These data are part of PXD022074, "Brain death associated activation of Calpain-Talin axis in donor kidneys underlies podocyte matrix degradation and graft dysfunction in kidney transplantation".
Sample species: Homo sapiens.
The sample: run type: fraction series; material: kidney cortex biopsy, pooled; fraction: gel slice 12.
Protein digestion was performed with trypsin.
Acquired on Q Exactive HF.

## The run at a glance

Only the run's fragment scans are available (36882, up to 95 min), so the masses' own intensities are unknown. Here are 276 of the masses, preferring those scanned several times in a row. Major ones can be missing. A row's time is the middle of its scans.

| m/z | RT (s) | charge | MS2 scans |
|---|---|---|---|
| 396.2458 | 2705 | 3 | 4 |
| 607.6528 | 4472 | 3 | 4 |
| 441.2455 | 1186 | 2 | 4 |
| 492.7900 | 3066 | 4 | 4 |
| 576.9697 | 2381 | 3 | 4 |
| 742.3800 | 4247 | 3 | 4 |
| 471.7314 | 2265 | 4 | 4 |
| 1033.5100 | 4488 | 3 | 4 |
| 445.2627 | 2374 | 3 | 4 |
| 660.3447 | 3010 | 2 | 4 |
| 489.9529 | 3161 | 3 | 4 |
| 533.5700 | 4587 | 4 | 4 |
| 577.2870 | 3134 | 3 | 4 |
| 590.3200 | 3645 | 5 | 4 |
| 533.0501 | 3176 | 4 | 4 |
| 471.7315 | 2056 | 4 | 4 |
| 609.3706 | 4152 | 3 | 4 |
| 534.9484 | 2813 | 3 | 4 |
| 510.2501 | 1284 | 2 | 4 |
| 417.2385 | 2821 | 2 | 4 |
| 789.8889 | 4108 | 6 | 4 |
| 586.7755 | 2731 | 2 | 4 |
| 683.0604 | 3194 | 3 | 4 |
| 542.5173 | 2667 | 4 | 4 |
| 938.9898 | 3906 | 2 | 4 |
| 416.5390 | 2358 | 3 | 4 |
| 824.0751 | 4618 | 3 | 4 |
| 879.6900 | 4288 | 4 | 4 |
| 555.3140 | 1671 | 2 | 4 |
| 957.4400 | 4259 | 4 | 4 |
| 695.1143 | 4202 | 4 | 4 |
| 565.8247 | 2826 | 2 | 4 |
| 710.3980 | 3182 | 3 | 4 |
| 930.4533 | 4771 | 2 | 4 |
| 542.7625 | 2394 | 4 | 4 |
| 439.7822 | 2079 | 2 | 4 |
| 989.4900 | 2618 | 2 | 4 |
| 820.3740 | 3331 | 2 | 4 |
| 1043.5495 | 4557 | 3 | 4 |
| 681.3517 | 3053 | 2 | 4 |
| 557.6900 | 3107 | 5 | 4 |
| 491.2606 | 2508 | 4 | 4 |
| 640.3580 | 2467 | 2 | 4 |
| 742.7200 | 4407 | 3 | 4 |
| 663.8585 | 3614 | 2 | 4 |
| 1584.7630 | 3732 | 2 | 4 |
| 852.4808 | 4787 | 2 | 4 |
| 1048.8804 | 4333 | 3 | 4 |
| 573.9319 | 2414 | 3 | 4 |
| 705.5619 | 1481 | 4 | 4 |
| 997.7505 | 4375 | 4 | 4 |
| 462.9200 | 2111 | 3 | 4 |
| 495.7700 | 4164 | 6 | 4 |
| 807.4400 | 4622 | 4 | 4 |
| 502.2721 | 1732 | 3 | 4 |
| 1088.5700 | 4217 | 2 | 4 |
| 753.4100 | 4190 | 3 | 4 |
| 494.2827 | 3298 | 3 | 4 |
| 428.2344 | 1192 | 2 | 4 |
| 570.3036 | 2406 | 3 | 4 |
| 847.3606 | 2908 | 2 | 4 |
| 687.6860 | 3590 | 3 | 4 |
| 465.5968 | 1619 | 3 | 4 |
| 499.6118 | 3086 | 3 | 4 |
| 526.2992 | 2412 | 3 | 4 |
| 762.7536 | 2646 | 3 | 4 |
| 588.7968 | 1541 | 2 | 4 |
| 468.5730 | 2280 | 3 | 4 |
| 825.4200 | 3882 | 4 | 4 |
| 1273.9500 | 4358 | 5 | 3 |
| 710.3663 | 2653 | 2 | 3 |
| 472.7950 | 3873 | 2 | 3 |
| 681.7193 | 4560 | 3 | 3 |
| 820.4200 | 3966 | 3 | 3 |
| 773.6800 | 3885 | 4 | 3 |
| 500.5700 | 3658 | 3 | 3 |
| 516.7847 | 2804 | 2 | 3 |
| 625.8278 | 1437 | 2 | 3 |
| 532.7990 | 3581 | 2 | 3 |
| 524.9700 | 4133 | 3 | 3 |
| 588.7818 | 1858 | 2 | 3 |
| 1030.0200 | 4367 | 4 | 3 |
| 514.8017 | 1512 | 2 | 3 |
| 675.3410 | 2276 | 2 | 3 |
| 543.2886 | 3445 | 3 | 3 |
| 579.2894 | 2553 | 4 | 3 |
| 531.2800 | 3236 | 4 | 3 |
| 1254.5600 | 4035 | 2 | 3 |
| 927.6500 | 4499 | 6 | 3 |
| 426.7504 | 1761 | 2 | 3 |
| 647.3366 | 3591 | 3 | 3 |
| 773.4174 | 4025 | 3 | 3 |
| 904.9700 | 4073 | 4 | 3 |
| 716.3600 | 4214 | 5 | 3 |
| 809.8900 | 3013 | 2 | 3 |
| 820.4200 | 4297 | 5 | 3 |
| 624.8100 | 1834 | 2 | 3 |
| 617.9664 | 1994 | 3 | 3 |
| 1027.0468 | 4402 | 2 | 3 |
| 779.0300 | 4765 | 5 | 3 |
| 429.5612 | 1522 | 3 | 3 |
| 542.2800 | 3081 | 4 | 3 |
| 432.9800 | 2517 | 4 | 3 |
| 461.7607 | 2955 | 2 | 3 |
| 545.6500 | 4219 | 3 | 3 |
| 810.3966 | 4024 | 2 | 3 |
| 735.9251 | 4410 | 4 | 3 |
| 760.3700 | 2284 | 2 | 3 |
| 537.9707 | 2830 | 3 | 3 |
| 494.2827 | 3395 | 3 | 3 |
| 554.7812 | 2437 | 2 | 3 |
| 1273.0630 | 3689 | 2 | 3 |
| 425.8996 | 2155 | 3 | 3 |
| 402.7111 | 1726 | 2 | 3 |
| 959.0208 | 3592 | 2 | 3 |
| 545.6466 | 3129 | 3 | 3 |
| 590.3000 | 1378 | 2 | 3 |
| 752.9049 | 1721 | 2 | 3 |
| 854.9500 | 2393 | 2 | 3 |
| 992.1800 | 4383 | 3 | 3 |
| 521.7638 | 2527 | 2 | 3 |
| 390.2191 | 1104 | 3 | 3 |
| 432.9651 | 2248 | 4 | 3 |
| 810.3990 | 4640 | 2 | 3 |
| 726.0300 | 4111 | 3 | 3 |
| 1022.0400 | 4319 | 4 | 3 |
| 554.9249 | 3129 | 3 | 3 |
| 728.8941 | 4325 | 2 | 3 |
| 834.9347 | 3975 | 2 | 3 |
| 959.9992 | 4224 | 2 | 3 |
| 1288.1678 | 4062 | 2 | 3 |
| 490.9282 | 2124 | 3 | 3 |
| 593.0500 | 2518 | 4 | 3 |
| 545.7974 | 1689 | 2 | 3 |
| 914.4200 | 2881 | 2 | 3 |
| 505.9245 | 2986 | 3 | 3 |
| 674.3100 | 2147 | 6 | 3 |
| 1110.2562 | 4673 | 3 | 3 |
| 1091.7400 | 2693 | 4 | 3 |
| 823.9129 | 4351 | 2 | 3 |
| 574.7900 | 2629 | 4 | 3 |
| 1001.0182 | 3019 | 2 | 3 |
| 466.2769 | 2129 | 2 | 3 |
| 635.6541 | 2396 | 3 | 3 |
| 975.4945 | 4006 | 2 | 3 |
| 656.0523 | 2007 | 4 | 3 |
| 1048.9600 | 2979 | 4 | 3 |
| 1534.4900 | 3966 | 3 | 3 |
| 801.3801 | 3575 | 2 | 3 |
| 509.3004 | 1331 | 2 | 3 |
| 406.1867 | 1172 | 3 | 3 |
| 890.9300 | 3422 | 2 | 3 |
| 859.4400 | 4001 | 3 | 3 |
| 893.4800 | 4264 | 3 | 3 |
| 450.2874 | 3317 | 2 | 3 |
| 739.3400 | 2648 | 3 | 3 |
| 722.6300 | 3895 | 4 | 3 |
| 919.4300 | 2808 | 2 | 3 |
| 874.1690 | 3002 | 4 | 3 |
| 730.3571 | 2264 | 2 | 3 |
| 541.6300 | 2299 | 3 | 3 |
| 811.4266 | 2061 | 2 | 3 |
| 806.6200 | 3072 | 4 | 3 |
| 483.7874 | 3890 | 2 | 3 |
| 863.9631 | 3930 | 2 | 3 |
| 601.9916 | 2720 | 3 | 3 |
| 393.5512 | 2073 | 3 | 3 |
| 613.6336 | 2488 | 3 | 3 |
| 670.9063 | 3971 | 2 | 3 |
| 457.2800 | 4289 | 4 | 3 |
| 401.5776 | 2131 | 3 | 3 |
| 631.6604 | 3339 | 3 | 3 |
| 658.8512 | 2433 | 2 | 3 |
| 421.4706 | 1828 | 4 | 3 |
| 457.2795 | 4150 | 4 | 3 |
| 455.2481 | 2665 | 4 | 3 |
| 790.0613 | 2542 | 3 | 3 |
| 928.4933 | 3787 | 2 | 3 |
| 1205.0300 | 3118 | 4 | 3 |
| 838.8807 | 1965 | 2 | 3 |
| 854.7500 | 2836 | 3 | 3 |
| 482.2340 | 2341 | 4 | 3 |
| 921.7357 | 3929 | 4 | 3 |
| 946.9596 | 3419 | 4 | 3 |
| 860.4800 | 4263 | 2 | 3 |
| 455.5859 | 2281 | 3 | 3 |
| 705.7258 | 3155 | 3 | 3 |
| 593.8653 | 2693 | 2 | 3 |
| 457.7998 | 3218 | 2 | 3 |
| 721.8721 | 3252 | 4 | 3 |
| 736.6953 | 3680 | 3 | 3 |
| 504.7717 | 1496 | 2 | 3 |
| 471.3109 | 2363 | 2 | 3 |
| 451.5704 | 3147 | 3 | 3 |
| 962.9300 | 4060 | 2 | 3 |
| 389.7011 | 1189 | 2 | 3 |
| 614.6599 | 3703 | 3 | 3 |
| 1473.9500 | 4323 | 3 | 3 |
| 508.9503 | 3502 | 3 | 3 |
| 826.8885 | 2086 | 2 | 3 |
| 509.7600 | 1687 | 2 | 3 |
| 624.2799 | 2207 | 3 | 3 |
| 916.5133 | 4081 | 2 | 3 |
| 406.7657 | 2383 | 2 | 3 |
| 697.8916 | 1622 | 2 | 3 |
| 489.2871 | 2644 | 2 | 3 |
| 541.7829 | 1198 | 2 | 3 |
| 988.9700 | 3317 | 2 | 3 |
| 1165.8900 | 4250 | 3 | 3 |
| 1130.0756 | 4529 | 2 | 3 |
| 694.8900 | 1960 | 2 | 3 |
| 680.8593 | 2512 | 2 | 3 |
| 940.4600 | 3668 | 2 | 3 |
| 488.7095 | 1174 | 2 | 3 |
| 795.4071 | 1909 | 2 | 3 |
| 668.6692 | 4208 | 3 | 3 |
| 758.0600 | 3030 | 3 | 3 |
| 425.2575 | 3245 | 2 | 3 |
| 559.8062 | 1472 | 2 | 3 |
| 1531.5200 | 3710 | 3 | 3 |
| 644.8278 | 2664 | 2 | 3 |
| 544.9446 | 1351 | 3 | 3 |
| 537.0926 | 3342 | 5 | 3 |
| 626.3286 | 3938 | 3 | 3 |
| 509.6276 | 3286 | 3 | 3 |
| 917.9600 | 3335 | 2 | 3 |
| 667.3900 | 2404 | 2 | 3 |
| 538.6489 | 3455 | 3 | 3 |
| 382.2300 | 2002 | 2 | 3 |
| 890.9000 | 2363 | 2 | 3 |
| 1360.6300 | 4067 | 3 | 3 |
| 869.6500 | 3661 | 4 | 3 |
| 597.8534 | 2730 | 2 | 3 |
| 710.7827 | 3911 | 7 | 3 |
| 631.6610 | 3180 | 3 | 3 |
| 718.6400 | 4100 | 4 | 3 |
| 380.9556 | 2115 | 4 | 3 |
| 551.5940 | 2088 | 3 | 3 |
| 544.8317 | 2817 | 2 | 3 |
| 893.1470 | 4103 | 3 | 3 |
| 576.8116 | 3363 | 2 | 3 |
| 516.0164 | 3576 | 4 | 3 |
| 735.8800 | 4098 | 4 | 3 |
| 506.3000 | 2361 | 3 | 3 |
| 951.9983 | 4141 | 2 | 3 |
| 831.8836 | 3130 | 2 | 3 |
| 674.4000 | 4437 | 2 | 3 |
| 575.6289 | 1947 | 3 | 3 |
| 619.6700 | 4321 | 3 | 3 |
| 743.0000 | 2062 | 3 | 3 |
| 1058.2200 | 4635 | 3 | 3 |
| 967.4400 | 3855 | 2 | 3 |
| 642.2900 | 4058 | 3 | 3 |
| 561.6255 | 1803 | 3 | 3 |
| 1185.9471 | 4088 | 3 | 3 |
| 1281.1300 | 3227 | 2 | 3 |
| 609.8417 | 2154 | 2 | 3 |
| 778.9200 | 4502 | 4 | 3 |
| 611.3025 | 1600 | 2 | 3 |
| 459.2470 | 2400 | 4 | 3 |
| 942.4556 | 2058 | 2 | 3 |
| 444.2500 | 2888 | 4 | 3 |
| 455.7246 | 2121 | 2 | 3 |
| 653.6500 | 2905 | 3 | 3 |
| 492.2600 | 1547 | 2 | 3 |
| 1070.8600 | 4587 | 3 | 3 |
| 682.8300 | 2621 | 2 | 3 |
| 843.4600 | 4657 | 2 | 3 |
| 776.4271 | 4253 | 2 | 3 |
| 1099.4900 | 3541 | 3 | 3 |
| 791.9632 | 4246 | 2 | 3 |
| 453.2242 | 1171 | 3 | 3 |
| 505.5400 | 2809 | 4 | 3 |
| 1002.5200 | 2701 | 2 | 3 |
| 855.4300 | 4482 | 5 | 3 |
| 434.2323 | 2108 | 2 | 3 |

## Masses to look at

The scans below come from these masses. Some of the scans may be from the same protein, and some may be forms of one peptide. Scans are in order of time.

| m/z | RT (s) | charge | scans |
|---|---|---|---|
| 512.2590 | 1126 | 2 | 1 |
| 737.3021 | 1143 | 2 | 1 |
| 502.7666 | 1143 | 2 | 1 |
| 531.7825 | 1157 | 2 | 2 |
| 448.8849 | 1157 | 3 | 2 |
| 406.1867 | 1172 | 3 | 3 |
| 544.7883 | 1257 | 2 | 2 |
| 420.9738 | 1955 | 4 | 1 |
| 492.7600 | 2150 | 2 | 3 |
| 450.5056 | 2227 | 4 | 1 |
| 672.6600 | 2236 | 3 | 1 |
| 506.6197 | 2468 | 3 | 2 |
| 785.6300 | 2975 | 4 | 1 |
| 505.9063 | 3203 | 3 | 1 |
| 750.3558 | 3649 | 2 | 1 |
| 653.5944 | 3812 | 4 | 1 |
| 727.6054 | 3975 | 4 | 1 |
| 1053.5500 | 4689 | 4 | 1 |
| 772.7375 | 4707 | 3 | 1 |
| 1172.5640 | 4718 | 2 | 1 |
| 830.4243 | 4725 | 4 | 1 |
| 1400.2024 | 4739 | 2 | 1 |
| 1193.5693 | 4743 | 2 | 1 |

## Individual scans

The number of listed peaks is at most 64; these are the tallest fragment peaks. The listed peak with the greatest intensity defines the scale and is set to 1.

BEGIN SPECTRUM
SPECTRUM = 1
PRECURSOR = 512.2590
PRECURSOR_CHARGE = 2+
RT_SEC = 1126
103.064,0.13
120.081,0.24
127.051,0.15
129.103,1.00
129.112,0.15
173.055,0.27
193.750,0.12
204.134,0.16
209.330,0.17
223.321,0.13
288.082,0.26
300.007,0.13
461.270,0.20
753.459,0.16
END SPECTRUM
Matched peaks: 204.134 -> y2 +GK | 461.270 -> y4 +KE | 173.055 -> b2 +GD | 288.082 -> b3 +D | 129.103 -> y1-H2O | 120.081 -> immonium F
Likeliest peptide: GDDFKKEGK
How sure: 0.99

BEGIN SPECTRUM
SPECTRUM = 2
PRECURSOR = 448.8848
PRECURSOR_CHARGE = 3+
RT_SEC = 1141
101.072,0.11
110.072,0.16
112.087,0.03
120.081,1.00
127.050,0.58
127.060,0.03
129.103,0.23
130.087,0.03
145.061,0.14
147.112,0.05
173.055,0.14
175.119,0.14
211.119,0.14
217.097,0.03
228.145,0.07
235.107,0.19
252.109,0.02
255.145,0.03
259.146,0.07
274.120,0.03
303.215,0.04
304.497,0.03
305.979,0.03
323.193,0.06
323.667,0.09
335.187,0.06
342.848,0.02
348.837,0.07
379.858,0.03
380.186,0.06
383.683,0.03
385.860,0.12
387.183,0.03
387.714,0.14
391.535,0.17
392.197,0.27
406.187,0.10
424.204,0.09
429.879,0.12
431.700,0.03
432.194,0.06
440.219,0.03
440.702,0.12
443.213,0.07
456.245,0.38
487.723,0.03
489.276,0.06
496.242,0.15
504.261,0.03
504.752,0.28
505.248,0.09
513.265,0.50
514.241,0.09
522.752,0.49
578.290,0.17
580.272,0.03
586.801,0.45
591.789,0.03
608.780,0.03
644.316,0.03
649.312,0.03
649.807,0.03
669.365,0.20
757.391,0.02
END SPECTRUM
Matched peaks: 147.112 -> y1 +K | 303.215 -> y2 +R | 489.276 -> y4 +GE | 323.193 -> y5 2+ +R | 387.714 -> y6 2+ +E | 456.245 -> y7 2+ +H | 513.265 -> y8 2+ +N | 586.801 -> y9 2+ +F | 391.535 -> y9 3+ | 644.316 -> y10 2+ +D | 429.879 -> y10 3+ | 173.055 -> b2 +GD | 129.103 -> y1-H2O | 130.087 -> y1-NH3 | 757.391 -> y6-NH3 | 504.261 -> y8-H2O 2+ | 504.752 -> y8-NH3 2+ | 578.290 -> y9-NH3 2+ | 145.061 -> a2 | 443.213 -> p-NH3 3+ | 252.109 -> int NH | 110.072 -> immonium H | 112.087 -> immonium R-NH3 | 120.081 -> immonium F
Likeliest peptide: GDFNHERGERK
How sure: 0.99

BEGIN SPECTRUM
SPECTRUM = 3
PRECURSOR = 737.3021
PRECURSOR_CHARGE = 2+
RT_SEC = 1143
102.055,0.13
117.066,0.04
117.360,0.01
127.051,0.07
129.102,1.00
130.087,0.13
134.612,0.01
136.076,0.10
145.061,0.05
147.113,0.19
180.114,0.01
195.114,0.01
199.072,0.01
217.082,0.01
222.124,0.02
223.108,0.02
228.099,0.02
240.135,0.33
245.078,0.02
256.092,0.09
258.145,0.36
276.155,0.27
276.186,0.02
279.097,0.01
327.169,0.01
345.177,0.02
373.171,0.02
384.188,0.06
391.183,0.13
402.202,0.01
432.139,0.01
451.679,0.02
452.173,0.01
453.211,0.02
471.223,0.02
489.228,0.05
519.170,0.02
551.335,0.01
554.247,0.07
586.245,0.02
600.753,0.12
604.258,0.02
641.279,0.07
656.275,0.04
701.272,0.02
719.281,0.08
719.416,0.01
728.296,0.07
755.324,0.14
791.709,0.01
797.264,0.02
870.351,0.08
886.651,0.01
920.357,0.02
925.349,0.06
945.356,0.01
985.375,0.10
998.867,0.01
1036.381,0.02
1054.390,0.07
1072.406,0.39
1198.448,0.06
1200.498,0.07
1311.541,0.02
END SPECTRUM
Matched peaks: 147.113 -> y1 +K | 276.155 -> y2 +E | 391.183 -> y3 +D | 554.247 -> y4 +Y | 641.279 -> y5 +S | 755.324 -> y6 +N | 870.351 -> y7 +D | 985.375 -> y8 +D | 1072.406 -> y9 +S | 1200.498 -> y10 +K | 600.753 -> y10 2+ | 145.061 -> b2 +GS | 402.202 -> b4 +EK | 489.228 -> b5 +S | 604.258 -> b6 +D | 719.281 -> b7 +D | 920.357 -> b9 +NS | 1198.448 -> b11 +YD | 129.102 -> y1-H2O | 130.087 -> y1-NH3 | 258.145 -> y2-H2O | 373.171 -> y3-H2O | 1054.390 -> y9-H2O | 1311.541 -> y11-H2O | 656.275 -> y11-H2O 2+ | 127.051 -> b2-H2O | 256.092 -> b3-H2O | 384.188 -> b4-H2O | 471.223 -> b5-H2O | 586.245 -> b6-H2O | 701.272 -> b7-H2O | 451.679 -> b9-H2O 2+ | 452.173 -> b9-NH3 2+ | 117.066 -> a2 | 728.296 -> p-H2O 2+ | 199.072 -> int SE-H2O | 217.082 -> int SE | 245.078 -> int DE | 279.097 -> int YD | 327.169 -> int SEK-H2O | 345.177 -> int SEK | 432.139 -> int SDDN | 102.055 -> immonium E | 136.076 -> immonium Y
Likeliest peptide: GSEKSDDNSYDEK
How sure: 0.99

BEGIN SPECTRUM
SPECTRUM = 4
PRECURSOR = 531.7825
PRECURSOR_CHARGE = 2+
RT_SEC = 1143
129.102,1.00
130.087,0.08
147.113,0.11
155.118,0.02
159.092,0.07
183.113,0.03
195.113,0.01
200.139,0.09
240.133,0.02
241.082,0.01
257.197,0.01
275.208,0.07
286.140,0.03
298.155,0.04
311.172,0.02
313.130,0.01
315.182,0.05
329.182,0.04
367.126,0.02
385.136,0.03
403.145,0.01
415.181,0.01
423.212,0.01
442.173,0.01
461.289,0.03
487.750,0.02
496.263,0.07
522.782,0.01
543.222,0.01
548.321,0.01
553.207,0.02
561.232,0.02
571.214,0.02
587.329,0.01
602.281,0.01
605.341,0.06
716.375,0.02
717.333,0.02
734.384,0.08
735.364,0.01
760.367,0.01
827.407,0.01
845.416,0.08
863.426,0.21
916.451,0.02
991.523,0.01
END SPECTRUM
Matched peaks: 147.113 -> y1 +K | 275.208 -> y2 +K | 461.289 -> y3 +W | 548.321 -> y4 +S | 605.341 -> y5 +G | 734.384 -> y6 +E | 863.426 -> y7 +E | 991.523 -> y8 +K | 496.263 -> y8 2+ | 200.139 -> b2 +AK | 329.182 -> b3 +E | 602.281 -> b6 +EGS | 916.451 -> b8 +WK | 129.102 -> y1-H2O | 130.087 -> y1-NH3 | 257.197 -> y2-H2O | 587.329 -> y5-H2O | 716.375 -> y6-H2O | 845.416 -> y7-H2O | 423.212 -> y7-H2O 2+ | 487.750 -> y8-NH3 2+ | 183.113 -> b2-NH3 | 311.172 -> b3-H2O | 522.782 -> p-H2O 2+ | 315.182 -> int WK | 403.145 -> int EEGS | 159.092 -> immonium W
Likeliest peptide: AKEEGSWKK
How sure: 0.99

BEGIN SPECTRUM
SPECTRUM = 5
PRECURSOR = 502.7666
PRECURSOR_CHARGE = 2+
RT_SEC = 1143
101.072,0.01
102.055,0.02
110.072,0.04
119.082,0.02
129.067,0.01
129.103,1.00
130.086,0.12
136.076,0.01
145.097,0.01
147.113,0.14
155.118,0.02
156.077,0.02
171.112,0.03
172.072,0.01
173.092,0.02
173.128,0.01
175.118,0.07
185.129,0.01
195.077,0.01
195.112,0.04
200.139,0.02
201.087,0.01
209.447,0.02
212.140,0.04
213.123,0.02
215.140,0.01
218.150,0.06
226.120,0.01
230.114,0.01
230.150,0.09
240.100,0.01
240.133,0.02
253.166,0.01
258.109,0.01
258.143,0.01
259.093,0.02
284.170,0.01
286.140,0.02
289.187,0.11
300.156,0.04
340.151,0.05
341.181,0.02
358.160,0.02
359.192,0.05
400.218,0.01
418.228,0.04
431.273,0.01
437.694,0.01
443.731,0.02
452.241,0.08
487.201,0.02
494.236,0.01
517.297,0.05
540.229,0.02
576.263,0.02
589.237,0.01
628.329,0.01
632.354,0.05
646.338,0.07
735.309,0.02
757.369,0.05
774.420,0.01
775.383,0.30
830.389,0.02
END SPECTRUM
Matched peaks: 147.113 -> y1 +K | 218.150 -> y2 +A | 289.187 -> y3 +A | 418.228 -> y4 +E | 517.297 -> y5 +V | 646.338 -> y6 +E | 775.383 -> y7 +E | 452.241 -> y8 2+ +K | 230.150 -> b2 +TK | 359.192 -> b3 +E | 129.103 -> y1-H2O | 130.086 -> y1-NH3 | 200.139 -> y2-H2O | 400.218 -> y4-H2O | 628.329 -> y6-H2O | 757.369 -> y7-H2O | 443.731 -> y8-NH3 2+ | 212.140 -> b2-H2O | 213.123 -> b2-NH3 | 341.181 -> b3-H2O | 173.092 -> int EA-CO | 201.087 -> int EA | 240.133 -> int KE-H2O | 258.143 -> int KE | 259.093 -> int EE | 300.156 -> int VEA | 340.151 -> int EEV-H2O | 358.160 -> int EEV | 487.201 -> int EEVE | 102.055 -> immonium E
Likeliest peptide: TKEEVEAAK
How sure: 0.99

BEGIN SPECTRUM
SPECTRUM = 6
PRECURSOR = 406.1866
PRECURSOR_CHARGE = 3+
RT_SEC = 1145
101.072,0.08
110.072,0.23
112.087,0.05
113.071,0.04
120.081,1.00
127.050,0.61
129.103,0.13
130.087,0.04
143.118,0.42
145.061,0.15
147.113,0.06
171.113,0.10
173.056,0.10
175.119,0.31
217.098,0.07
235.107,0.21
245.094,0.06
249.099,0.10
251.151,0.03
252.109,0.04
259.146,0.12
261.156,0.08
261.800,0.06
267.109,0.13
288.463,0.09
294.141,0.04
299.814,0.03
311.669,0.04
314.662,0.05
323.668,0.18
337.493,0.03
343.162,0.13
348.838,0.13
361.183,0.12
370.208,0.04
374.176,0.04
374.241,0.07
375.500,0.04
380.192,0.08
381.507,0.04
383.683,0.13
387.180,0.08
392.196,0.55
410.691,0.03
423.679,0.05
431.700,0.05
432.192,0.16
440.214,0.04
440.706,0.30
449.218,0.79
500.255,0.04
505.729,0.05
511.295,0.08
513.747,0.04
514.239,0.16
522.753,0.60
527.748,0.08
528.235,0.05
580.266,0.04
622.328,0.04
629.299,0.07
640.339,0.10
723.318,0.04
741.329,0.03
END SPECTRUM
Against scan 2, the neutral mass is about 128.09 Da lighter. Shared peaks include scan 2's b2. Shifted by that mass, divided by the ion's charge: that scan's y2 to 175.119 (y1 here), y4 to 361.183 (y3 here), y5 2+ to 259.146 (y4 2+ here), y6 2+ to 323.668 (y5 2+ here), y7 2+ to 392.196 (y6 2+ here).
Matched peaks: 175.119 -> y1 +R | 361.183 -> y3 +GE | 259.146 -> y4 2+ +R | 323.668 -> y5 2+ +E | 392.196 -> y6 2+ +H | 449.218 -> y7 2+ +N | 299.814 -> y7 3+ | 522.753 -> y8 2+ +F | 348.838 -> y8 3+ | 580.266 -> y9 2+ +D | 387.180 -> y9 3+ | 173.056 -> b2 +GD | 500.255 -> y4-NH3 | 629.299 -> y5-NH3 | 314.662 -> y5-H2O 2+ | 383.683 -> y6-NH3 2+ | 440.214 -> y7-H2O 2+ | 440.706 -> y7-NH3 2+ | 513.747 -> y8-H2O 2+ | 514.239 -> y8-NH3 2+ | 145.061 -> a2 | 249.099 -> int HE-H2O | 252.109 -> int NH | 267.109 -> int HE | 110.072 -> immonium H | 112.087 -> immonium R-NH3 | 120.081 -> immonium F
Likeliest peptide: GDFNHERGER
How sure: 0.99

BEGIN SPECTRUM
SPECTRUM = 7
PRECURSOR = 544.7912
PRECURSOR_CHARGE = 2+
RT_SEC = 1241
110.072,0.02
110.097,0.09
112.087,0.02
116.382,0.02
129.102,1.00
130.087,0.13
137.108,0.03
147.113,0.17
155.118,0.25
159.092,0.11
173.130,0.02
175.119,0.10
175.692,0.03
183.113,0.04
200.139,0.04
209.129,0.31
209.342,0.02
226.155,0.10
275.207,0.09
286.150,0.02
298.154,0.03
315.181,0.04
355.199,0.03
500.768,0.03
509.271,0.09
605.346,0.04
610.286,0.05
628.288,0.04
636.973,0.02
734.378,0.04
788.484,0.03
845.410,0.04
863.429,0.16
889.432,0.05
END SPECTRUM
Relative to scan 4, this peptide measures about 26.02 Da heavier. Recurring here: scan 4's y1, y2, y5, y6 and y7. Shifted by that mass: that scan's b2 to 226.155, b3 to 355.199, b6 to 628.288.
Matched peaks: 147.113 -> y1 +K | 275.207 -> y2 +K | 605.346 -> y5 +GSW | 734.378 -> y6 +E | 863.429 -> y7 +E | 226.155 -> b2 +[Delta:H(2)C(2)]-AK | 355.199 -> b3 +E | 628.288 -> b6 +EGS | 129.102 -> y1-H2O | 130.087 -> y1-NH3 | 845.410 -> y7-H2O | 209.129 -> b2-NH3 | 610.286 -> b6-H2O | 159.092 -> immonium W
Likeliest peptide: [Delta:H(2)C(2)]-AKEEGSWKK
How sure: 0.65

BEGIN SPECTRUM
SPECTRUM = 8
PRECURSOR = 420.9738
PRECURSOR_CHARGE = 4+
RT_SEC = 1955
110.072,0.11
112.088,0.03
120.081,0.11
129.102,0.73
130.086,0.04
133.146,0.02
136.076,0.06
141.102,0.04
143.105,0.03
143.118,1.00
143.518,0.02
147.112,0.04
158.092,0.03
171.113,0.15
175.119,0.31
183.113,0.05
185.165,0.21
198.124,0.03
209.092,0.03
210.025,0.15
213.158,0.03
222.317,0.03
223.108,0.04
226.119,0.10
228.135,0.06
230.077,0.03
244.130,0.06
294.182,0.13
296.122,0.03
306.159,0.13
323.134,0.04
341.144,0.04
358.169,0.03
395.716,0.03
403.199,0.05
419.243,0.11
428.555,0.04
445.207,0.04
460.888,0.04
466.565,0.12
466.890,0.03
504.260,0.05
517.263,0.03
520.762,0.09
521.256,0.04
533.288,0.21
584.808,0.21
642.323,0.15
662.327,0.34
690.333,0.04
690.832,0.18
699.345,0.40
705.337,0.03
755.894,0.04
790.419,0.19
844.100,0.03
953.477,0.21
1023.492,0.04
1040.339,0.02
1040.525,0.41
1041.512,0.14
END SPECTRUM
Matched peaks: 175.119 -> y1 +R | 306.159 -> y2 +M | 419.243 -> y3 +I | 533.288 -> y4 +N | 662.327 -> y5 +E | 790.419 -> y6 +K | 395.716 -> y6 2+ | 953.477 -> y7 +Y | 1040.525 -> y8 +S | 520.762 -> y8 2+ | 584.808 -> y9 2+ +K | 642.323 -> y10 2+ +D | 428.555 -> y10 3+ | 699.345 -> y11 2+ +N | 466.565 -> y11 3+ | 755.894 -> y12 2+ +I | 504.260 -> y12 3+ | 171.113 -> b2 +AV | 158.092 -> y1-NH3 | 1023.492 -> y8-NH3 | 690.333 -> y11-H2O 2+ | 690.832 -> y11-NH3 2+ | 143.118 -> a2 | 185.165 -> int VI-CO | 213.158 -> int VI | 228.135 -> int IN | 230.077 -> int ND | 244.130 -> int DK | 358.169 -> int NDK | 112.088 -> immonium R-NH3 | 136.076 -> immonium Y
Likeliest peptide: AVINDKSYKENIMR
How sure: 0.99

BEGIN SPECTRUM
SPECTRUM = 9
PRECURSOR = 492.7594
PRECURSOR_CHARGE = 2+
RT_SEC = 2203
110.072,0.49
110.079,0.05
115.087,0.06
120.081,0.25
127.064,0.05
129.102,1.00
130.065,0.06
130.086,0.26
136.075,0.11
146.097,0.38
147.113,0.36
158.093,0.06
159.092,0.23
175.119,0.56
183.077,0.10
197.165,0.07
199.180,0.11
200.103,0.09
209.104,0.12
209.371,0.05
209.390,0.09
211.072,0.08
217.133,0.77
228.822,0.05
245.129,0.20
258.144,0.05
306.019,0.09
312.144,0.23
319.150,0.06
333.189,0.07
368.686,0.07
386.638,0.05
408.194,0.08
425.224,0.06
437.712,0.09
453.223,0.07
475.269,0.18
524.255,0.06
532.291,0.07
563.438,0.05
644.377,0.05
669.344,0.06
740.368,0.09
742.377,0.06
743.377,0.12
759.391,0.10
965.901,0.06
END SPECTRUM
Matched peaks: 147.113 -> y1 +K | 333.189 -> y2 +W | 532.291 -> y4 +AQ | 669.344 -> y5 +H | 245.129 -> b2 +[Delta:H(2)C(2)]-AF | 453.223 -> b4 +AH | 524.255 -> b5 +A | 129.102 -> y1-H2O | 130.086 -> y1-NH3 | 217.133 -> a2 | 110.072 -> immonium H | 120.081 -> immonium F | 159.092 -> immonium W
Likeliest peptide: [Delta:H(2)C(2)]-AFAHAQWK
How sure: 0.85

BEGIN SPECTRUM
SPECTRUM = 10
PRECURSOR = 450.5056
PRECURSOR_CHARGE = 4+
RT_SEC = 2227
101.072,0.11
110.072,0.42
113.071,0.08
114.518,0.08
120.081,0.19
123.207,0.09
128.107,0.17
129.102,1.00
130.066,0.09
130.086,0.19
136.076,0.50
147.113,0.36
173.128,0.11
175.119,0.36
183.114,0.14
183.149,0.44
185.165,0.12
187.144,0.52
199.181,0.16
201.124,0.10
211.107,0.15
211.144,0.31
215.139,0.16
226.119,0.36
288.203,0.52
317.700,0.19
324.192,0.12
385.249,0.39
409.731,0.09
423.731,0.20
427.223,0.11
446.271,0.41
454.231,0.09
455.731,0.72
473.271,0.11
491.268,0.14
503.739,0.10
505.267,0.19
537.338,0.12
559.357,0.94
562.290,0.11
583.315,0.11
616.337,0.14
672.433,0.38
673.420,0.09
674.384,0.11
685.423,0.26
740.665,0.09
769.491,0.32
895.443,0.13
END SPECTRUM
Matched peaks: 147.113 -> y1 +K | 537.338 -> y4 +YVK | 317.700 -> y5 2+ +P | 427.223 -> b7 2+ | 455.731 -> b8 2+ +G | 505.267 -> b9 2+ +V | 583.315 -> b11 2+ +VG | 129.102 -> y1-H2O | 130.086 -> y1-NH3 | 674.384 -> y6-NH3 | 110.072 -> immonium H | 136.076 -> immonium Y
Likeliest peptide: IRIDAM[Oxidation]HGVVGPYVKK
How sure: 0.90

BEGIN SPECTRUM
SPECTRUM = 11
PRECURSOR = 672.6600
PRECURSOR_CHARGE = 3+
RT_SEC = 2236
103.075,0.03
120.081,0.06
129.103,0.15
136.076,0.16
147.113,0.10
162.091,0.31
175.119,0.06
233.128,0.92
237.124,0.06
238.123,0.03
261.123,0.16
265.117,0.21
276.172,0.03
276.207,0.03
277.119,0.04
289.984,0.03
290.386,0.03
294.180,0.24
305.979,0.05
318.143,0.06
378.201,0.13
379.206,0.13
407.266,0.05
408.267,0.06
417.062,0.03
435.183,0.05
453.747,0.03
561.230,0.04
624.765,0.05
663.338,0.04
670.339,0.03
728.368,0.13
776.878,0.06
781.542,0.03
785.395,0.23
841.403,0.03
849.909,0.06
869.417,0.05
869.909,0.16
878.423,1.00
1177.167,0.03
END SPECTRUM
Matched peaks: 175.119 -> y1 +R | 453.747 -> y7 2+ | 728.368 -> y12 2+ | 785.395 -> y13 2+ +N | 849.909 -> y14 2+ +E | 878.423 -> y15 2+ +G | 261.123 -> b2 +[Delta:H(2)C(2)]-AY | 318.143 -> b3 +G | 561.230 -> b5 +EN | 776.878 -> y13-NH3 2+ | 841.403 -> y14-NH3 2+ | 869.417 -> y15-H2O 2+ | 869.909 -> y15-NH3 2+ | 233.128 -> a2 | 120.081 -> immonium F | 136.076 -> immonium Y
Likeliest peptide: [Delta:H(2)C(2)]-AYGENIGYSEKDRFQGR
How sure: 0.35

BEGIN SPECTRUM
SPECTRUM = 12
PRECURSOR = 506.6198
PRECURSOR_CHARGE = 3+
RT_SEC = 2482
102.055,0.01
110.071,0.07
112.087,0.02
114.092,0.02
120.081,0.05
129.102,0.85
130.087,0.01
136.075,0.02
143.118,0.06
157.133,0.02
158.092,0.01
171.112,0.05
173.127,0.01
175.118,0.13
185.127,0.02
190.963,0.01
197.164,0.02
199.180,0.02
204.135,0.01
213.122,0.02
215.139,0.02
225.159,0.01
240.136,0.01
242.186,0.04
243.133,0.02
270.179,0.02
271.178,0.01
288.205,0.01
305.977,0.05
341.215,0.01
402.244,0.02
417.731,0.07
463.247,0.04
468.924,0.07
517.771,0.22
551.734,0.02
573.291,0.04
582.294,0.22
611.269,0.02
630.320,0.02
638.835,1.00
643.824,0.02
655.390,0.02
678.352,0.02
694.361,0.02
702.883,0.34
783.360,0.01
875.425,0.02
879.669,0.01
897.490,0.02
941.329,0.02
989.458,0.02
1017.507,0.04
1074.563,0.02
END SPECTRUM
Matched peaks: 175.118 -> y1 +R | 288.205 -> y2 +L | 402.244 -> y3 +N | 678.352 -> y5 +FE | 417.731 -> y6 2+ +R | 517.771 -> y8 2+ +AE | 582.294 -> y9 2+ +E | 638.835 -> y10 2+ +L | 702.883 -> y11 2+ +K | 468.924 -> y11 3+ | 242.186 -> b2 +IK | 158.092 -> y1-NH3 | 271.178 -> y2-NH3 | 1017.507 -> y8-NH3 | 573.291 -> y9-H2O 2+ | 630.320 -> y10-NH3 2+ | 694.361 -> y11-NH3 2+ | 225.159 -> b2-NH3 | 215.139 -> int LE-CO | 243.133 -> int LE | 102.055 -> immonium E | 112.087 -> immonium R-NH3 | 120.081 -> immonium F
Likeliest peptide: IKLEAERFENLR
How sure: 0.99

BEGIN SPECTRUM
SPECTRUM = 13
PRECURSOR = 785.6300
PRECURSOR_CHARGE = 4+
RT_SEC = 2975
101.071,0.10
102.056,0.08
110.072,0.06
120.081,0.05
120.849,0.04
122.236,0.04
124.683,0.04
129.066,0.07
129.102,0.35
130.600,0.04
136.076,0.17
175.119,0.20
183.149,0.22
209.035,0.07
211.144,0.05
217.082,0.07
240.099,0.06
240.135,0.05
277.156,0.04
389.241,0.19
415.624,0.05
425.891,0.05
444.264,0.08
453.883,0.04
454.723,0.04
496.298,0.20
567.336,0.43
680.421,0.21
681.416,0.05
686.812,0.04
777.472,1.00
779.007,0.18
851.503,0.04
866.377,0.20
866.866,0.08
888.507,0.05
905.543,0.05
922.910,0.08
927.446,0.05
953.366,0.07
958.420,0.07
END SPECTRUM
Matched peaks: 175.119 -> y1 +R | 496.298 -> y4 +ALH | 567.336 -> y5 +A | 680.421 -> y6 +I | 777.472 -> y7 +P | 389.241 -> y7 2+ | 905.543 -> y8 +Q | 866.377 -> b15 2+ | 922.910 -> b16 2+ +I | 958.420 -> b17 2+ +A | 888.507 -> y8-NH3 | 183.149 -> int PI-CO | 211.144 -> int PI | 217.082 -> int SE | 277.156 -> int YL | 101.071 -> immonium Q | 102.056 -> immonium E | 110.072 -> immonium H | 136.076 -> immonium Y
Likeliest peptide: GSEKSDDNSYDEKYLIATSEQPIAALHR at M+2
How sure: 0.80

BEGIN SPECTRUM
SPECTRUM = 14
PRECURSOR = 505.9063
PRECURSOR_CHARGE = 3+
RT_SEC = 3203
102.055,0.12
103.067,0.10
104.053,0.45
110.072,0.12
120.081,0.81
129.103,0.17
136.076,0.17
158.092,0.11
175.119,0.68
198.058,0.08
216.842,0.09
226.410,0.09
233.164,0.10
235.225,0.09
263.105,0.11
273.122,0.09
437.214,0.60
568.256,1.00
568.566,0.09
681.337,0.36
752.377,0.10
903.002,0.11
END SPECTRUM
Matched peaks: 175.119 -> y1 +R | 437.214 -> y3 +FD | 568.256 -> y4 +M | 681.337 -> y5 +L | 752.377 -> y6 +A | 158.092 -> y1-NH3 | 273.122 -> y2-NH3 | 263.105 -> int FD | 102.055 -> immonium E | 104.053 -> immonium M | 120.081 -> immonium F
Likeliest peptide: MM[Oxidation]KDLEALMFDR
How sure: 0.45
Lower-ranked matches: M[Oxidation]MKDLEALMFDR, 0.45
Too few site-determining ions to place the modification firmly.

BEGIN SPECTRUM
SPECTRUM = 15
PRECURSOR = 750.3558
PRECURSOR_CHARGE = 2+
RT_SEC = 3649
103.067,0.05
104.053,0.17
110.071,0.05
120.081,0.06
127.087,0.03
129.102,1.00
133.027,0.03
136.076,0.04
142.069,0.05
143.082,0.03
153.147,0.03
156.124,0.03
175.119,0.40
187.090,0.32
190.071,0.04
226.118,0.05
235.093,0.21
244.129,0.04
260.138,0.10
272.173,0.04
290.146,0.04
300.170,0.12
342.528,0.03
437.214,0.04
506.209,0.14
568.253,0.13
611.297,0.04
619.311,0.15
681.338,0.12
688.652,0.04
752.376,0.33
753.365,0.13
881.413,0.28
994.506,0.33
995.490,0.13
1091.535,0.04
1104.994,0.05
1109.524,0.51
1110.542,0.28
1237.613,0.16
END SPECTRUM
Matched peaks: 175.119 -> y1 +R | 290.146 -> y2 +D | 437.214 -> y3 +F | 568.253 -> y4 +M | 681.338 -> y5 +L | 752.376 -> y6 +A | 881.413 -> y7 +E | 994.506 -> y8 +L | 1109.524 -> y9 +D | 1237.613 -> y10 +K | 619.311 -> y10 2+ | 506.209 -> b4 | 1091.535 -> y9-H2O | 235.093 -> a2 | 244.129 -> int KD | 104.053 -> immonium M | 120.081 -> immonium F
Likeliest peptide: MMKDLEALMFDR
How sure: 0.99

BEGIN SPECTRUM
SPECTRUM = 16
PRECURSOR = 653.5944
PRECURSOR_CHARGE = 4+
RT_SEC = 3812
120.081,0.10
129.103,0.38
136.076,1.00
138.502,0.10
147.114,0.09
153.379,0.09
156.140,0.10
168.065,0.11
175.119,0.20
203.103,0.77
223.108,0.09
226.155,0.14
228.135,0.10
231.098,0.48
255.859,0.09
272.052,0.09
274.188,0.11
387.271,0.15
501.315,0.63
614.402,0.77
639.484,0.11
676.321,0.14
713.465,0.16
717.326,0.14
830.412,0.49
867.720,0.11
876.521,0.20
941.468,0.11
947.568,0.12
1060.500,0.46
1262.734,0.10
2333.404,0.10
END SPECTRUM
Matched peaks: 175.119 -> y1 +R | 274.188 -> y2 +V | 387.271 -> y3 +I | 501.315 -> y4 +N | 614.402 -> y5 +L | 713.465 -> y6 +V | 876.521 -> y7 +Y | 947.568 -> y8 +A | 231.098 -> b2 +TE | 1060.500 -> b9 | 203.103 -> a2 | 226.155 -> int PK | 228.135 -> int LN | 120.081 -> immonium F | 136.076 -> immonium Y
Likeliest peptide: TEISFRPNDPKSYEAYVLNIVR
How sure: 0.90

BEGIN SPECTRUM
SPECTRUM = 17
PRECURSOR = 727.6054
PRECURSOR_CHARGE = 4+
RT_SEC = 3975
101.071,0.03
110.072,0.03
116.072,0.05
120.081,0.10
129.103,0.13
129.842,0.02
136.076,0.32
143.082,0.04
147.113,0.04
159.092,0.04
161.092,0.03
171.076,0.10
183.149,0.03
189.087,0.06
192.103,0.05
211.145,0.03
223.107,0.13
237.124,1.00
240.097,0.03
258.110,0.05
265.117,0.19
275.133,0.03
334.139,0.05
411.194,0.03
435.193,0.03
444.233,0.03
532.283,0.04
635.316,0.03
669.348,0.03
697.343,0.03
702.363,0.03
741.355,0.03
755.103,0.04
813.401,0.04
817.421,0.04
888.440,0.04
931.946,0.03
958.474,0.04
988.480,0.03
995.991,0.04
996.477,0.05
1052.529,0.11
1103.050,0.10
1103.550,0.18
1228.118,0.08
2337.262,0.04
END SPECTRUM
Compared with scan 9, the neutral mass is about 1922.89 Da heavier. Shared peaks include that scan's y1, y4 and y5.
Matched peaks: 147.113 -> y1 +K | 532.283 -> y4 +AQW | 669.348 -> y5 +H | 444.233 -> y7 2+ +FA | 958.474 -> y8 +A | 817.421 -> y13 2+ | 995.991 -> y16 2+ +EDL | 1052.529 -> y17 2+ +L | 1103.050 -> y18 2+ +T | 1228.118 -> y20 2+ +SY | 265.117 -> b2 +TY | 129.103 -> y1-H2O | 334.139 -> b3-H2O | 435.193 -> b4-H2O | 237.124 -> a2 | 161.092 -> int ST-CO | 171.076 -> int ST-H2O | 189.087 -> int ST | 101.071 -> immonium Q | 110.072 -> immonium H | 120.081 -> immonium F | 136.076 -> immonium Y | 159.092 -> immonium W | 1103.550 -> y18 2+ isotope
Likeliest peptide: TYSTSYTLEDLDREFKAFAHAQWK
How sure: 0.90

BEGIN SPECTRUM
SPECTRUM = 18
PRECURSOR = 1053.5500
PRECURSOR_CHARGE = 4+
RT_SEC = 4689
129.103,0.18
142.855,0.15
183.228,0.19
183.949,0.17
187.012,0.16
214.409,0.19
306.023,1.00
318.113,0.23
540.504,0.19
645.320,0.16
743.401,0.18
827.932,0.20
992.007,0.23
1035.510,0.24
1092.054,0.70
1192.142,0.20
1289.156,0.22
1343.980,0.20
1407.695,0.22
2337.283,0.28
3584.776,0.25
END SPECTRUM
Matched peaks: 743.401 -> y14 2+ | 992.007 -> y19 2+ | 1092.054 -> y21 2+ +IS | 1192.142 -> y23 2+ +SI
Likeliest peptide: VKVFQSSANYAENFIQSIISTVEPAQRQEATLVVGGDGR at M+2
How sure: 0.40

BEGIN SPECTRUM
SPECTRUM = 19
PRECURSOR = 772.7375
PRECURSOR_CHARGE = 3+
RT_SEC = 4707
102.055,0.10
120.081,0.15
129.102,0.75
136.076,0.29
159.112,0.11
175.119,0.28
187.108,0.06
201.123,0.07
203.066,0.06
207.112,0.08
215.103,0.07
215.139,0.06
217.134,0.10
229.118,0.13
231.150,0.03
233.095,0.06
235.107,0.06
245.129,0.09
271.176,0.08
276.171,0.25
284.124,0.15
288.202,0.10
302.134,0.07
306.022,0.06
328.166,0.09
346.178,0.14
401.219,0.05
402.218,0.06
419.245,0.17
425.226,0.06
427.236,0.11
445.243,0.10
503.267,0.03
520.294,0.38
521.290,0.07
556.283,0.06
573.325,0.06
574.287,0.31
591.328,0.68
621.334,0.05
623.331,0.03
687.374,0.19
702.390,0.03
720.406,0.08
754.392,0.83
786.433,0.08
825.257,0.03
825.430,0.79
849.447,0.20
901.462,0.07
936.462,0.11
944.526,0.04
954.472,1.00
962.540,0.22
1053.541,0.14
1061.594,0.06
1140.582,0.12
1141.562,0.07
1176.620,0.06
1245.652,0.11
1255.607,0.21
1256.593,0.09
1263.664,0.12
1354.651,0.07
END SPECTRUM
Matched peaks: 175.119 -> y1 +R | 288.202 -> y2 +L | 419.245 -> y3 +M | 591.328 -> y5 +AT | 754.392 -> y6 +Y | 825.430 -> y7 +A | 954.472 -> y8 +E | 1053.541 -> y9 +V | 1140.582 -> y10 +S | 1255.607 -> y11 +D | 1354.651 -> y12 +V | 276.171 -> b2 +FK | 520.294 -> b4 +PF | 621.334 -> b5 +T | 720.406 -> b6 +V | 849.447 -> b7 +E | 425.226 -> b7 2+ | 962.540 -> b8 +I | 1061.594 -> b9 +V | 1176.620 -> b10 +D | 1263.664 -> b11 +S | 271.176 -> y2-NH3 | 402.218 -> y3-NH3 | 573.325 -> y5-H2O | 936.462 -> y8-H2O | 503.267 -> b4-NH3 | 702.390 -> b6-H2O | 944.526 -> b8-H2O | 1245.652 -> b11-H2O | 623.331 -> b11-H2O 2+ | 159.112 -> int SV-CO | 187.108 -> int SV | 201.123 -> int TV | 203.066 -> int DS | 207.112 -> int AY-CO | 215.103 -> int VD | 217.134 -> int PF-CO | 229.118 -> int VE | 233.095 -> int TM | 235.107 -> int AY | 245.129 -> int PF | 284.124 -> int VDS-H2O | 302.134 -> int VDS | 328.166 -> int PFT-H2O | 346.178 -> int PFT | 445.243 -> int PFTV | 574.287 -> int PFTVE | 687.374 -> int PFTVEI | 102.055 -> immonium E | 120.081 -> immonium F | 136.076 -> immonium Y
Likeliest peptide: FKPFTVEIVDSVEAYATMLR
How sure: 0.98

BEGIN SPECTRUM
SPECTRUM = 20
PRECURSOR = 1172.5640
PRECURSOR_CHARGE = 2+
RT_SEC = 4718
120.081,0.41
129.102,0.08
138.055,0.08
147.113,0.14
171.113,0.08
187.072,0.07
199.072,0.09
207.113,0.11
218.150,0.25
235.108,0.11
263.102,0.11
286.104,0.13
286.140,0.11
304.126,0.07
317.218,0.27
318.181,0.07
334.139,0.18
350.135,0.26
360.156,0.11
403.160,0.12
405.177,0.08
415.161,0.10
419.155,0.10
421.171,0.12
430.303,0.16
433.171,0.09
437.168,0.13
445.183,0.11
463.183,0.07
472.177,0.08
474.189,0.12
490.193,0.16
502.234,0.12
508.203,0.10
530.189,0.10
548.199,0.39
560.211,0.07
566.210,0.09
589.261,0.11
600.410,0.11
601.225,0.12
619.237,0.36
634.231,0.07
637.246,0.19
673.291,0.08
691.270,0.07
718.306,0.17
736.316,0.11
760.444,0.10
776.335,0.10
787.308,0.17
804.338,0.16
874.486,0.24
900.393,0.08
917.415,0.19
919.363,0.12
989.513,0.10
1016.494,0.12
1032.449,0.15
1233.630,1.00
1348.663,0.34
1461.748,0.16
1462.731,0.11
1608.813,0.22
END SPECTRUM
Matched peaks: 147.113 -> y1 +K | 218.150 -> y2 +A | 317.218 -> y3 +V | 430.303 -> y4 +I | 600.410 -> y6 +GL | 760.444 -> y7 +C[Carbamidomethyl] | 874.486 -> y8 +N | 989.513 -> y9 +D | 1233.630 -> y11 +PF | 1348.663 -> y12 +D | 1461.748 -> y13 +L | 1608.813 -> y14 +F | 566.210 -> b5 | 637.246 -> b6 +A | 736.316 -> b7 +V | 129.102 -> y1-H2O | 199.072 -> b2-H2O | 286.104 -> b3-H2O | 433.171 -> b4-H2O | 548.199 -> b5-H2O | 619.237 -> b6-H2O | 718.306 -> b7-H2O | 171.113 -> int AV | 187.072 -> int DA | 207.113 -> int SF-CO | 235.108 -> int SF | 263.102 -> int FD | 286.140 -> int DAV | 318.181 -> int AVF | 334.139 -> int FDA | 350.135 -> int SFD | 360.156 -> int DPF | 421.171 -> int SFDA | 437.168 -> int SSFD | 634.231 -> int PFDNC[Carbamidomethyl] | 120.081 -> immonium F
Likeliest peptide: ESSFDAVFLDPFDNC[Carbamidomethyl]GLIVAK
How sure: 0.99

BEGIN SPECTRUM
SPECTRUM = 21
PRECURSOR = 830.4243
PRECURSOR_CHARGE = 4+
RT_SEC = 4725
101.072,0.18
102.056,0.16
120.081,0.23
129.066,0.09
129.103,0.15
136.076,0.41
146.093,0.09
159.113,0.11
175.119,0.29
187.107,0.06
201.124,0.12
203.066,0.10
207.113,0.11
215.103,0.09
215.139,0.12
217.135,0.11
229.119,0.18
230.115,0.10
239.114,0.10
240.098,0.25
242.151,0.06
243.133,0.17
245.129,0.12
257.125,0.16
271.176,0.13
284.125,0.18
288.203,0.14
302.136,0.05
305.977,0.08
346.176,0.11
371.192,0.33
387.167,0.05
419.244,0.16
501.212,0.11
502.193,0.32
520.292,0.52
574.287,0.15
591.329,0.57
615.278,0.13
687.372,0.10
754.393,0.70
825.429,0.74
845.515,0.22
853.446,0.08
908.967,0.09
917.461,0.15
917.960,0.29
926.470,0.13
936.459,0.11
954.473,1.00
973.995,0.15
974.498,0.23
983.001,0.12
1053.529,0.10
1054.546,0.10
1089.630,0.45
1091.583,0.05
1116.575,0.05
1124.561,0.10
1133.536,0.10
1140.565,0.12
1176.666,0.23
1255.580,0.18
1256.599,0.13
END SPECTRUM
Against scan 19, the neutral mass is about 1002.48 Da heavier. Shared peaks include that scan's y1, y2, y3, y5, y6, y7, y8 and y10. Moved by the same mass, divided by the ion's charge: scan 19's b7 2+ to 926.470 (b15 2+ here).
Matched peaks: 175.119 -> y1 +R | 288.203 -> y2 +L | 419.244 -> y3 +M | 520.292 -> y4 +T | 591.329 -> y5 +A | 754.393 -> y6 +Y | 825.429 -> y7 +A | 954.473 -> y8 +E | 1140.565 -> y10 +SV | 853.446 -> y22 3+ | 257.125 -> b2 +QQ | 926.470 -> b15 2+ | 983.001 -> b16 2+ +I | 271.176 -> y2-NH3 | 936.459 -> y8-H2O | 239.114 -> b2-H2O | 240.098 -> b2-NH3 | 387.167 -> b3-NH3 | 501.212 -> b4-H2O | 502.193 -> b4-NH3 | 615.278 -> b5-NH3 | 1133.536 -> b9-NH3 | 917.461 -> b15-H2O 2+ | 917.960 -> b15-NH3 2+ | 974.498 -> b16-NH3 2+ | 1124.561 -> b19-H2O 2+ | 101.072 -> a1 | 159.113 -> int SV-CO | 187.107 -> int SV | 201.124 -> int TV | 203.066 -> int DS | 215.103 -> int VD | 215.139 -> int LE-CO | 217.135 -> int PF-CO | 229.119 -> int DL | 243.133 -> int LE | 245.129 -> int PF | 284.125 -> int VDS-H2O | 302.136 -> int VDS | 346.176 -> int PFT | 574.287 -> int PFTVE | 687.372 -> int PFTVEI | 102.056 -> immonium E | 120.081 -> immonium F | 136.076 -> immonium Y
Likeliest peptide: QQFDLENKFKPFTVEIVDSVEAYATMLR
How sure: 0.99

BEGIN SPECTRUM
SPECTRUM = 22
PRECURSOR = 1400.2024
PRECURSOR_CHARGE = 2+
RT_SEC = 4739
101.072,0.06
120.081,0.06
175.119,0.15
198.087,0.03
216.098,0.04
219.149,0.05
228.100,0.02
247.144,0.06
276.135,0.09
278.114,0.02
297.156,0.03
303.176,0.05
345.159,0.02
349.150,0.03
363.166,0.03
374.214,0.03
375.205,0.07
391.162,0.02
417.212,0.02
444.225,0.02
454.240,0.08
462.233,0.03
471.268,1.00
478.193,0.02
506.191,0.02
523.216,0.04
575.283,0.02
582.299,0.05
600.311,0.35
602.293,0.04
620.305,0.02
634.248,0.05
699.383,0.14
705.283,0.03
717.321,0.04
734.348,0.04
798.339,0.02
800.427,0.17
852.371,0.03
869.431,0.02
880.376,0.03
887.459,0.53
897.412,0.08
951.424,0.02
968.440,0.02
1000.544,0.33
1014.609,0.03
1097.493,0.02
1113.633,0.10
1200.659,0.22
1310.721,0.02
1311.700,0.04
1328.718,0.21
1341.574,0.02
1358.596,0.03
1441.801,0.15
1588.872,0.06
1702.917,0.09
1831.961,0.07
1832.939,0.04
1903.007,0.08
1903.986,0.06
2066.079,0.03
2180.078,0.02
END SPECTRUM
Matched peaks: 175.119 -> y1 +R | 303.176 -> y2 +Q | 374.214 -> y3 +A | 471.268 -> y4 +P | 600.311 -> y5 +E | 699.383 -> y6 +V | 800.427 -> y7 +T | 887.459 -> y8 +S | 1000.544 -> y9 +I | 1113.633 -> y10 +I | 1200.659 -> y11 +S | 1328.718 -> y12 +Q | 1441.801 -> y13 +I | 1588.872 -> y14 +F | 1702.917 -> y15 +N | 1831.961 -> y16 +E | 1903.007 -> y17 +A | 247.144 -> b2 +VF | 375.205 -> b3 +Q | 462.233 -> b4 +S | 620.305 -> b6 +SA | 734.348 -> b7 +N | 897.412 -> b8 +Y | 968.440 -> b9 +A | 1097.493 -> b10 +E | 1358.596 -> b12 +NF | 454.240 -> y4-NH3 | 582.299 -> y5-H2O | 1311.700 -> y12-NH3 | 444.225 -> b4-H2O | 602.293 -> b6-H2O | 717.321 -> b7-NH3 | 951.424 -> b9-NH3 | 1341.574 -> b12-NH3 | 219.149 -> a2 | 198.087 -> int QS-H2O | 216.098 -> int QS | 276.135 -> int FQ | 278.114 -> int NY | 297.156 -> int PAQ | 345.159 -> int FQS-H2O | 349.150 -> int ANY | 363.166 -> int FQS | 391.162 -> int ENF | 478.193 -> int NYAE | 101.072 -> immonium Q | 120.081 -> immonium F
Likeliest peptide: VFQSSANYAENFIQSIISTVEPAQR
How sure: 0.99

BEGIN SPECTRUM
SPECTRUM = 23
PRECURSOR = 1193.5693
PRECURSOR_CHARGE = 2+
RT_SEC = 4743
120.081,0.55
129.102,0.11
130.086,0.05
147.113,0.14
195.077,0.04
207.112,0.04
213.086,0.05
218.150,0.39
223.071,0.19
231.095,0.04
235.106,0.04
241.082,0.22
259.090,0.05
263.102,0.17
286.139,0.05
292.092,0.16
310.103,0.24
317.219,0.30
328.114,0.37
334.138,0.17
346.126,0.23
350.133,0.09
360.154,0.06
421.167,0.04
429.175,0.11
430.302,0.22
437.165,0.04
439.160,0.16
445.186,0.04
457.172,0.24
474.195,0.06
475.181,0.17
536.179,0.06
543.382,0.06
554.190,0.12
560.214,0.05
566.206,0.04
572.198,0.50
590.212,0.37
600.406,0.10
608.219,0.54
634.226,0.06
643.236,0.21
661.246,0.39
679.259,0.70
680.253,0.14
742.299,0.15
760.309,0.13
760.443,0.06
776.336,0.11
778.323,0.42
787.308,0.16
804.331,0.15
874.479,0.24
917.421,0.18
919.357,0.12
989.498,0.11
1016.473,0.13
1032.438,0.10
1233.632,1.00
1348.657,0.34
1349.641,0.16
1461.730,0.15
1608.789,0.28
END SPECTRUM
Against scan 20, the neutral mass is about 42.01 Da heavier. Shared peaks include scan 20's y6, y7, y8, y9, y11, y12, y13 and y14. Shifted by that mass: that scan's b5 to 608.219, b6 to 679.259, b7 to 778.323.
Matched peaks: 147.113 -> y1 +K | 218.150 -> y2 +A | 317.219 -> y3 +V | 430.302 -> y4 +I | 543.382 -> y5 +L | 600.406 -> y6 +G | 760.443 -> y7 +C[Carbamidomethyl] | 874.479 -> y8 +N | 989.498 -> y9 +D | 1233.632 -> y11 +PF | 1348.657 -> y12 +D | 1461.730 -> y13 +L | 1608.789 -> y14 +F | 259.090 -> b2 +[Acetyl]-ES | 346.126 -> b3 +S | 608.219 -> b5 +FD | 679.259 -> b6 +A | 778.323 -> b7 +V | 129.102 -> y1-H2O | 130.086 -> y1-NH3 | 241.082 -> b2-H2O | 328.114 -> b3-H2O | 475.181 -> b4-H2O | 590.212 -> b5-H2O | 661.246 -> b6-H2O | 760.309 -> b7-H2O | 231.095 -> a2 | 207.112 -> int SF-CO | 213.086 -> int DP | 235.106 -> int SF | 263.102 -> int FD | 286.139 -> int DAV | 334.138 -> int FDA | 350.133 -> int SFD | 360.154 -> int DPF | 437.165 -> int SSFD | 445.186 -> int NC[Carbamidomethyl]GL | 474.195 -> int PFDN | 634.226 -> int PFDNC[Carbamidomethyl] | 120.081 -> immonium F
Likeliest peptide: [Acetyl]-ESSFDAVFLDPFDNC[Carbamidomethyl]GLIVAK
How sure: 0.90

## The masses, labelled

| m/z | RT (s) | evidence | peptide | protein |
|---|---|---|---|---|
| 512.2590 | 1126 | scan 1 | GDDFKKEGK | UBXN4 |
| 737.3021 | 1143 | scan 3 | GSEKSDDNSYDEK | SARS1 |
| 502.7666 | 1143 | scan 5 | TKEEVEAAK | UBXN4 |
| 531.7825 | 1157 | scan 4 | AKEEGSWKK | ATP1B1 |
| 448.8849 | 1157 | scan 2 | GDFNHERGERK | ATP1B1 |
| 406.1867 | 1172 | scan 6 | GDFNHERGER | ATP1B1 |
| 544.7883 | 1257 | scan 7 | [Delta:H(2)C(2)]-AKEEGSWKK (uncertain) | ATP1B1, if the peptide is right |
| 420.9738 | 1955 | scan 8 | AVINDKSYKENIMR | UGT1A9 (or a close relative) |
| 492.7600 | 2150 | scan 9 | [Delta:H(2)C(2)]-AFAHAQWK | UGT1A9 |
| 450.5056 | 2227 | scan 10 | IRIDAM[Oxidation]HGVVGPYVKK | PGM1 |
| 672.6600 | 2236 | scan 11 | [Delta:H(2)C(2)]-AYGENIGYSEKDRFQGR (only a guess) | ATP1B1, if the peptide is right |
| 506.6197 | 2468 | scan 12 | IKLEAERFENLR | SARS1 |
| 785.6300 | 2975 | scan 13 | GSEKSDDNSYDEKYLIATSEQPIAALHR at M+2 (uncertain) | SARS1, if the peptide is right |
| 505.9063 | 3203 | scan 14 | MM[Oxidation]KDLEALMFDR (site uncertain) | PGM1 |
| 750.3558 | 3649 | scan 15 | MMKDLEALMFDR | PGM1 |
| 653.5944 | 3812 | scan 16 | TEISFRPNDPKSYEAYVLNIVR | ATP1B1 |
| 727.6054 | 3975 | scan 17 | TYSTSYTLEDLDREFKAFAHAQWK | UGT1A9 |
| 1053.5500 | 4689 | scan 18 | VKVFQSSANYAENFIQSIISTVEPAQRQEATLVVGGDGR at M+2 (only a guess) | PGM1, if the peptide is right |
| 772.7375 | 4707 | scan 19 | FKPFTVEIVDSVEAYATMLR | PGM1 |
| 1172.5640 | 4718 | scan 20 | ESSFDAVFLDPFDNC[Carbamidomethyl]GLIVAK | UGT1A9 |
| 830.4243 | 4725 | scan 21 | QQFDLENKFKPFTVEIVDSVEAYATMLR | PGM1 |
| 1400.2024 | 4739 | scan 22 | VFQSSANYAENFIQSIISTVEPAQR | PGM1 |
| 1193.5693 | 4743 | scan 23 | [Acetyl]-ESSFDAVFLDPFDNC[Carbamidomethyl]GLIVAK | UGT1A9 |

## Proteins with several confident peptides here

- Scans 1 and 5: 2 peptides of UBX domain-containing protein 4 (UBXN4, Q92575). These scans cover residues 286-294 and 475-483 of its 508 residues.
- Scans 2, 4, 6 and 16: 4 peptides of Sodium/potassium-transporting ATPase subunit beta-1 (ATP1B1, P05026). These scans cover residues 6-14, 86-107 and 137-147 of its 303 residues. Scans 7 and 11 may belong here too.
- Scans 3 and 12: 2 peptides of Serine--tRNA ligase, cytoplasmic (SARS1, P49591). These scans cover residues 122-133 and 254-266 of its 514 residues. Scan 13 may belong here too.
- Scans 8, 9, 17, 20 and 23: 4 peptides of UDP-glucuronosyltransferase 1A9 (UGT1A9, O60656). These scans cover residues 76-99, 139-159 and 426-439 of its 530 residues. 1 of the peptides could also come from a close relative.
- Scans 10, 14, 15, 19, 21 and 22: 5 peptides of Phosphoglucomutase-1 (PGM1, P36871). These scans cover residues 28-52, 173-200, 220-235 and 441-452 of its 562 residues. Scan 18 may belong here too.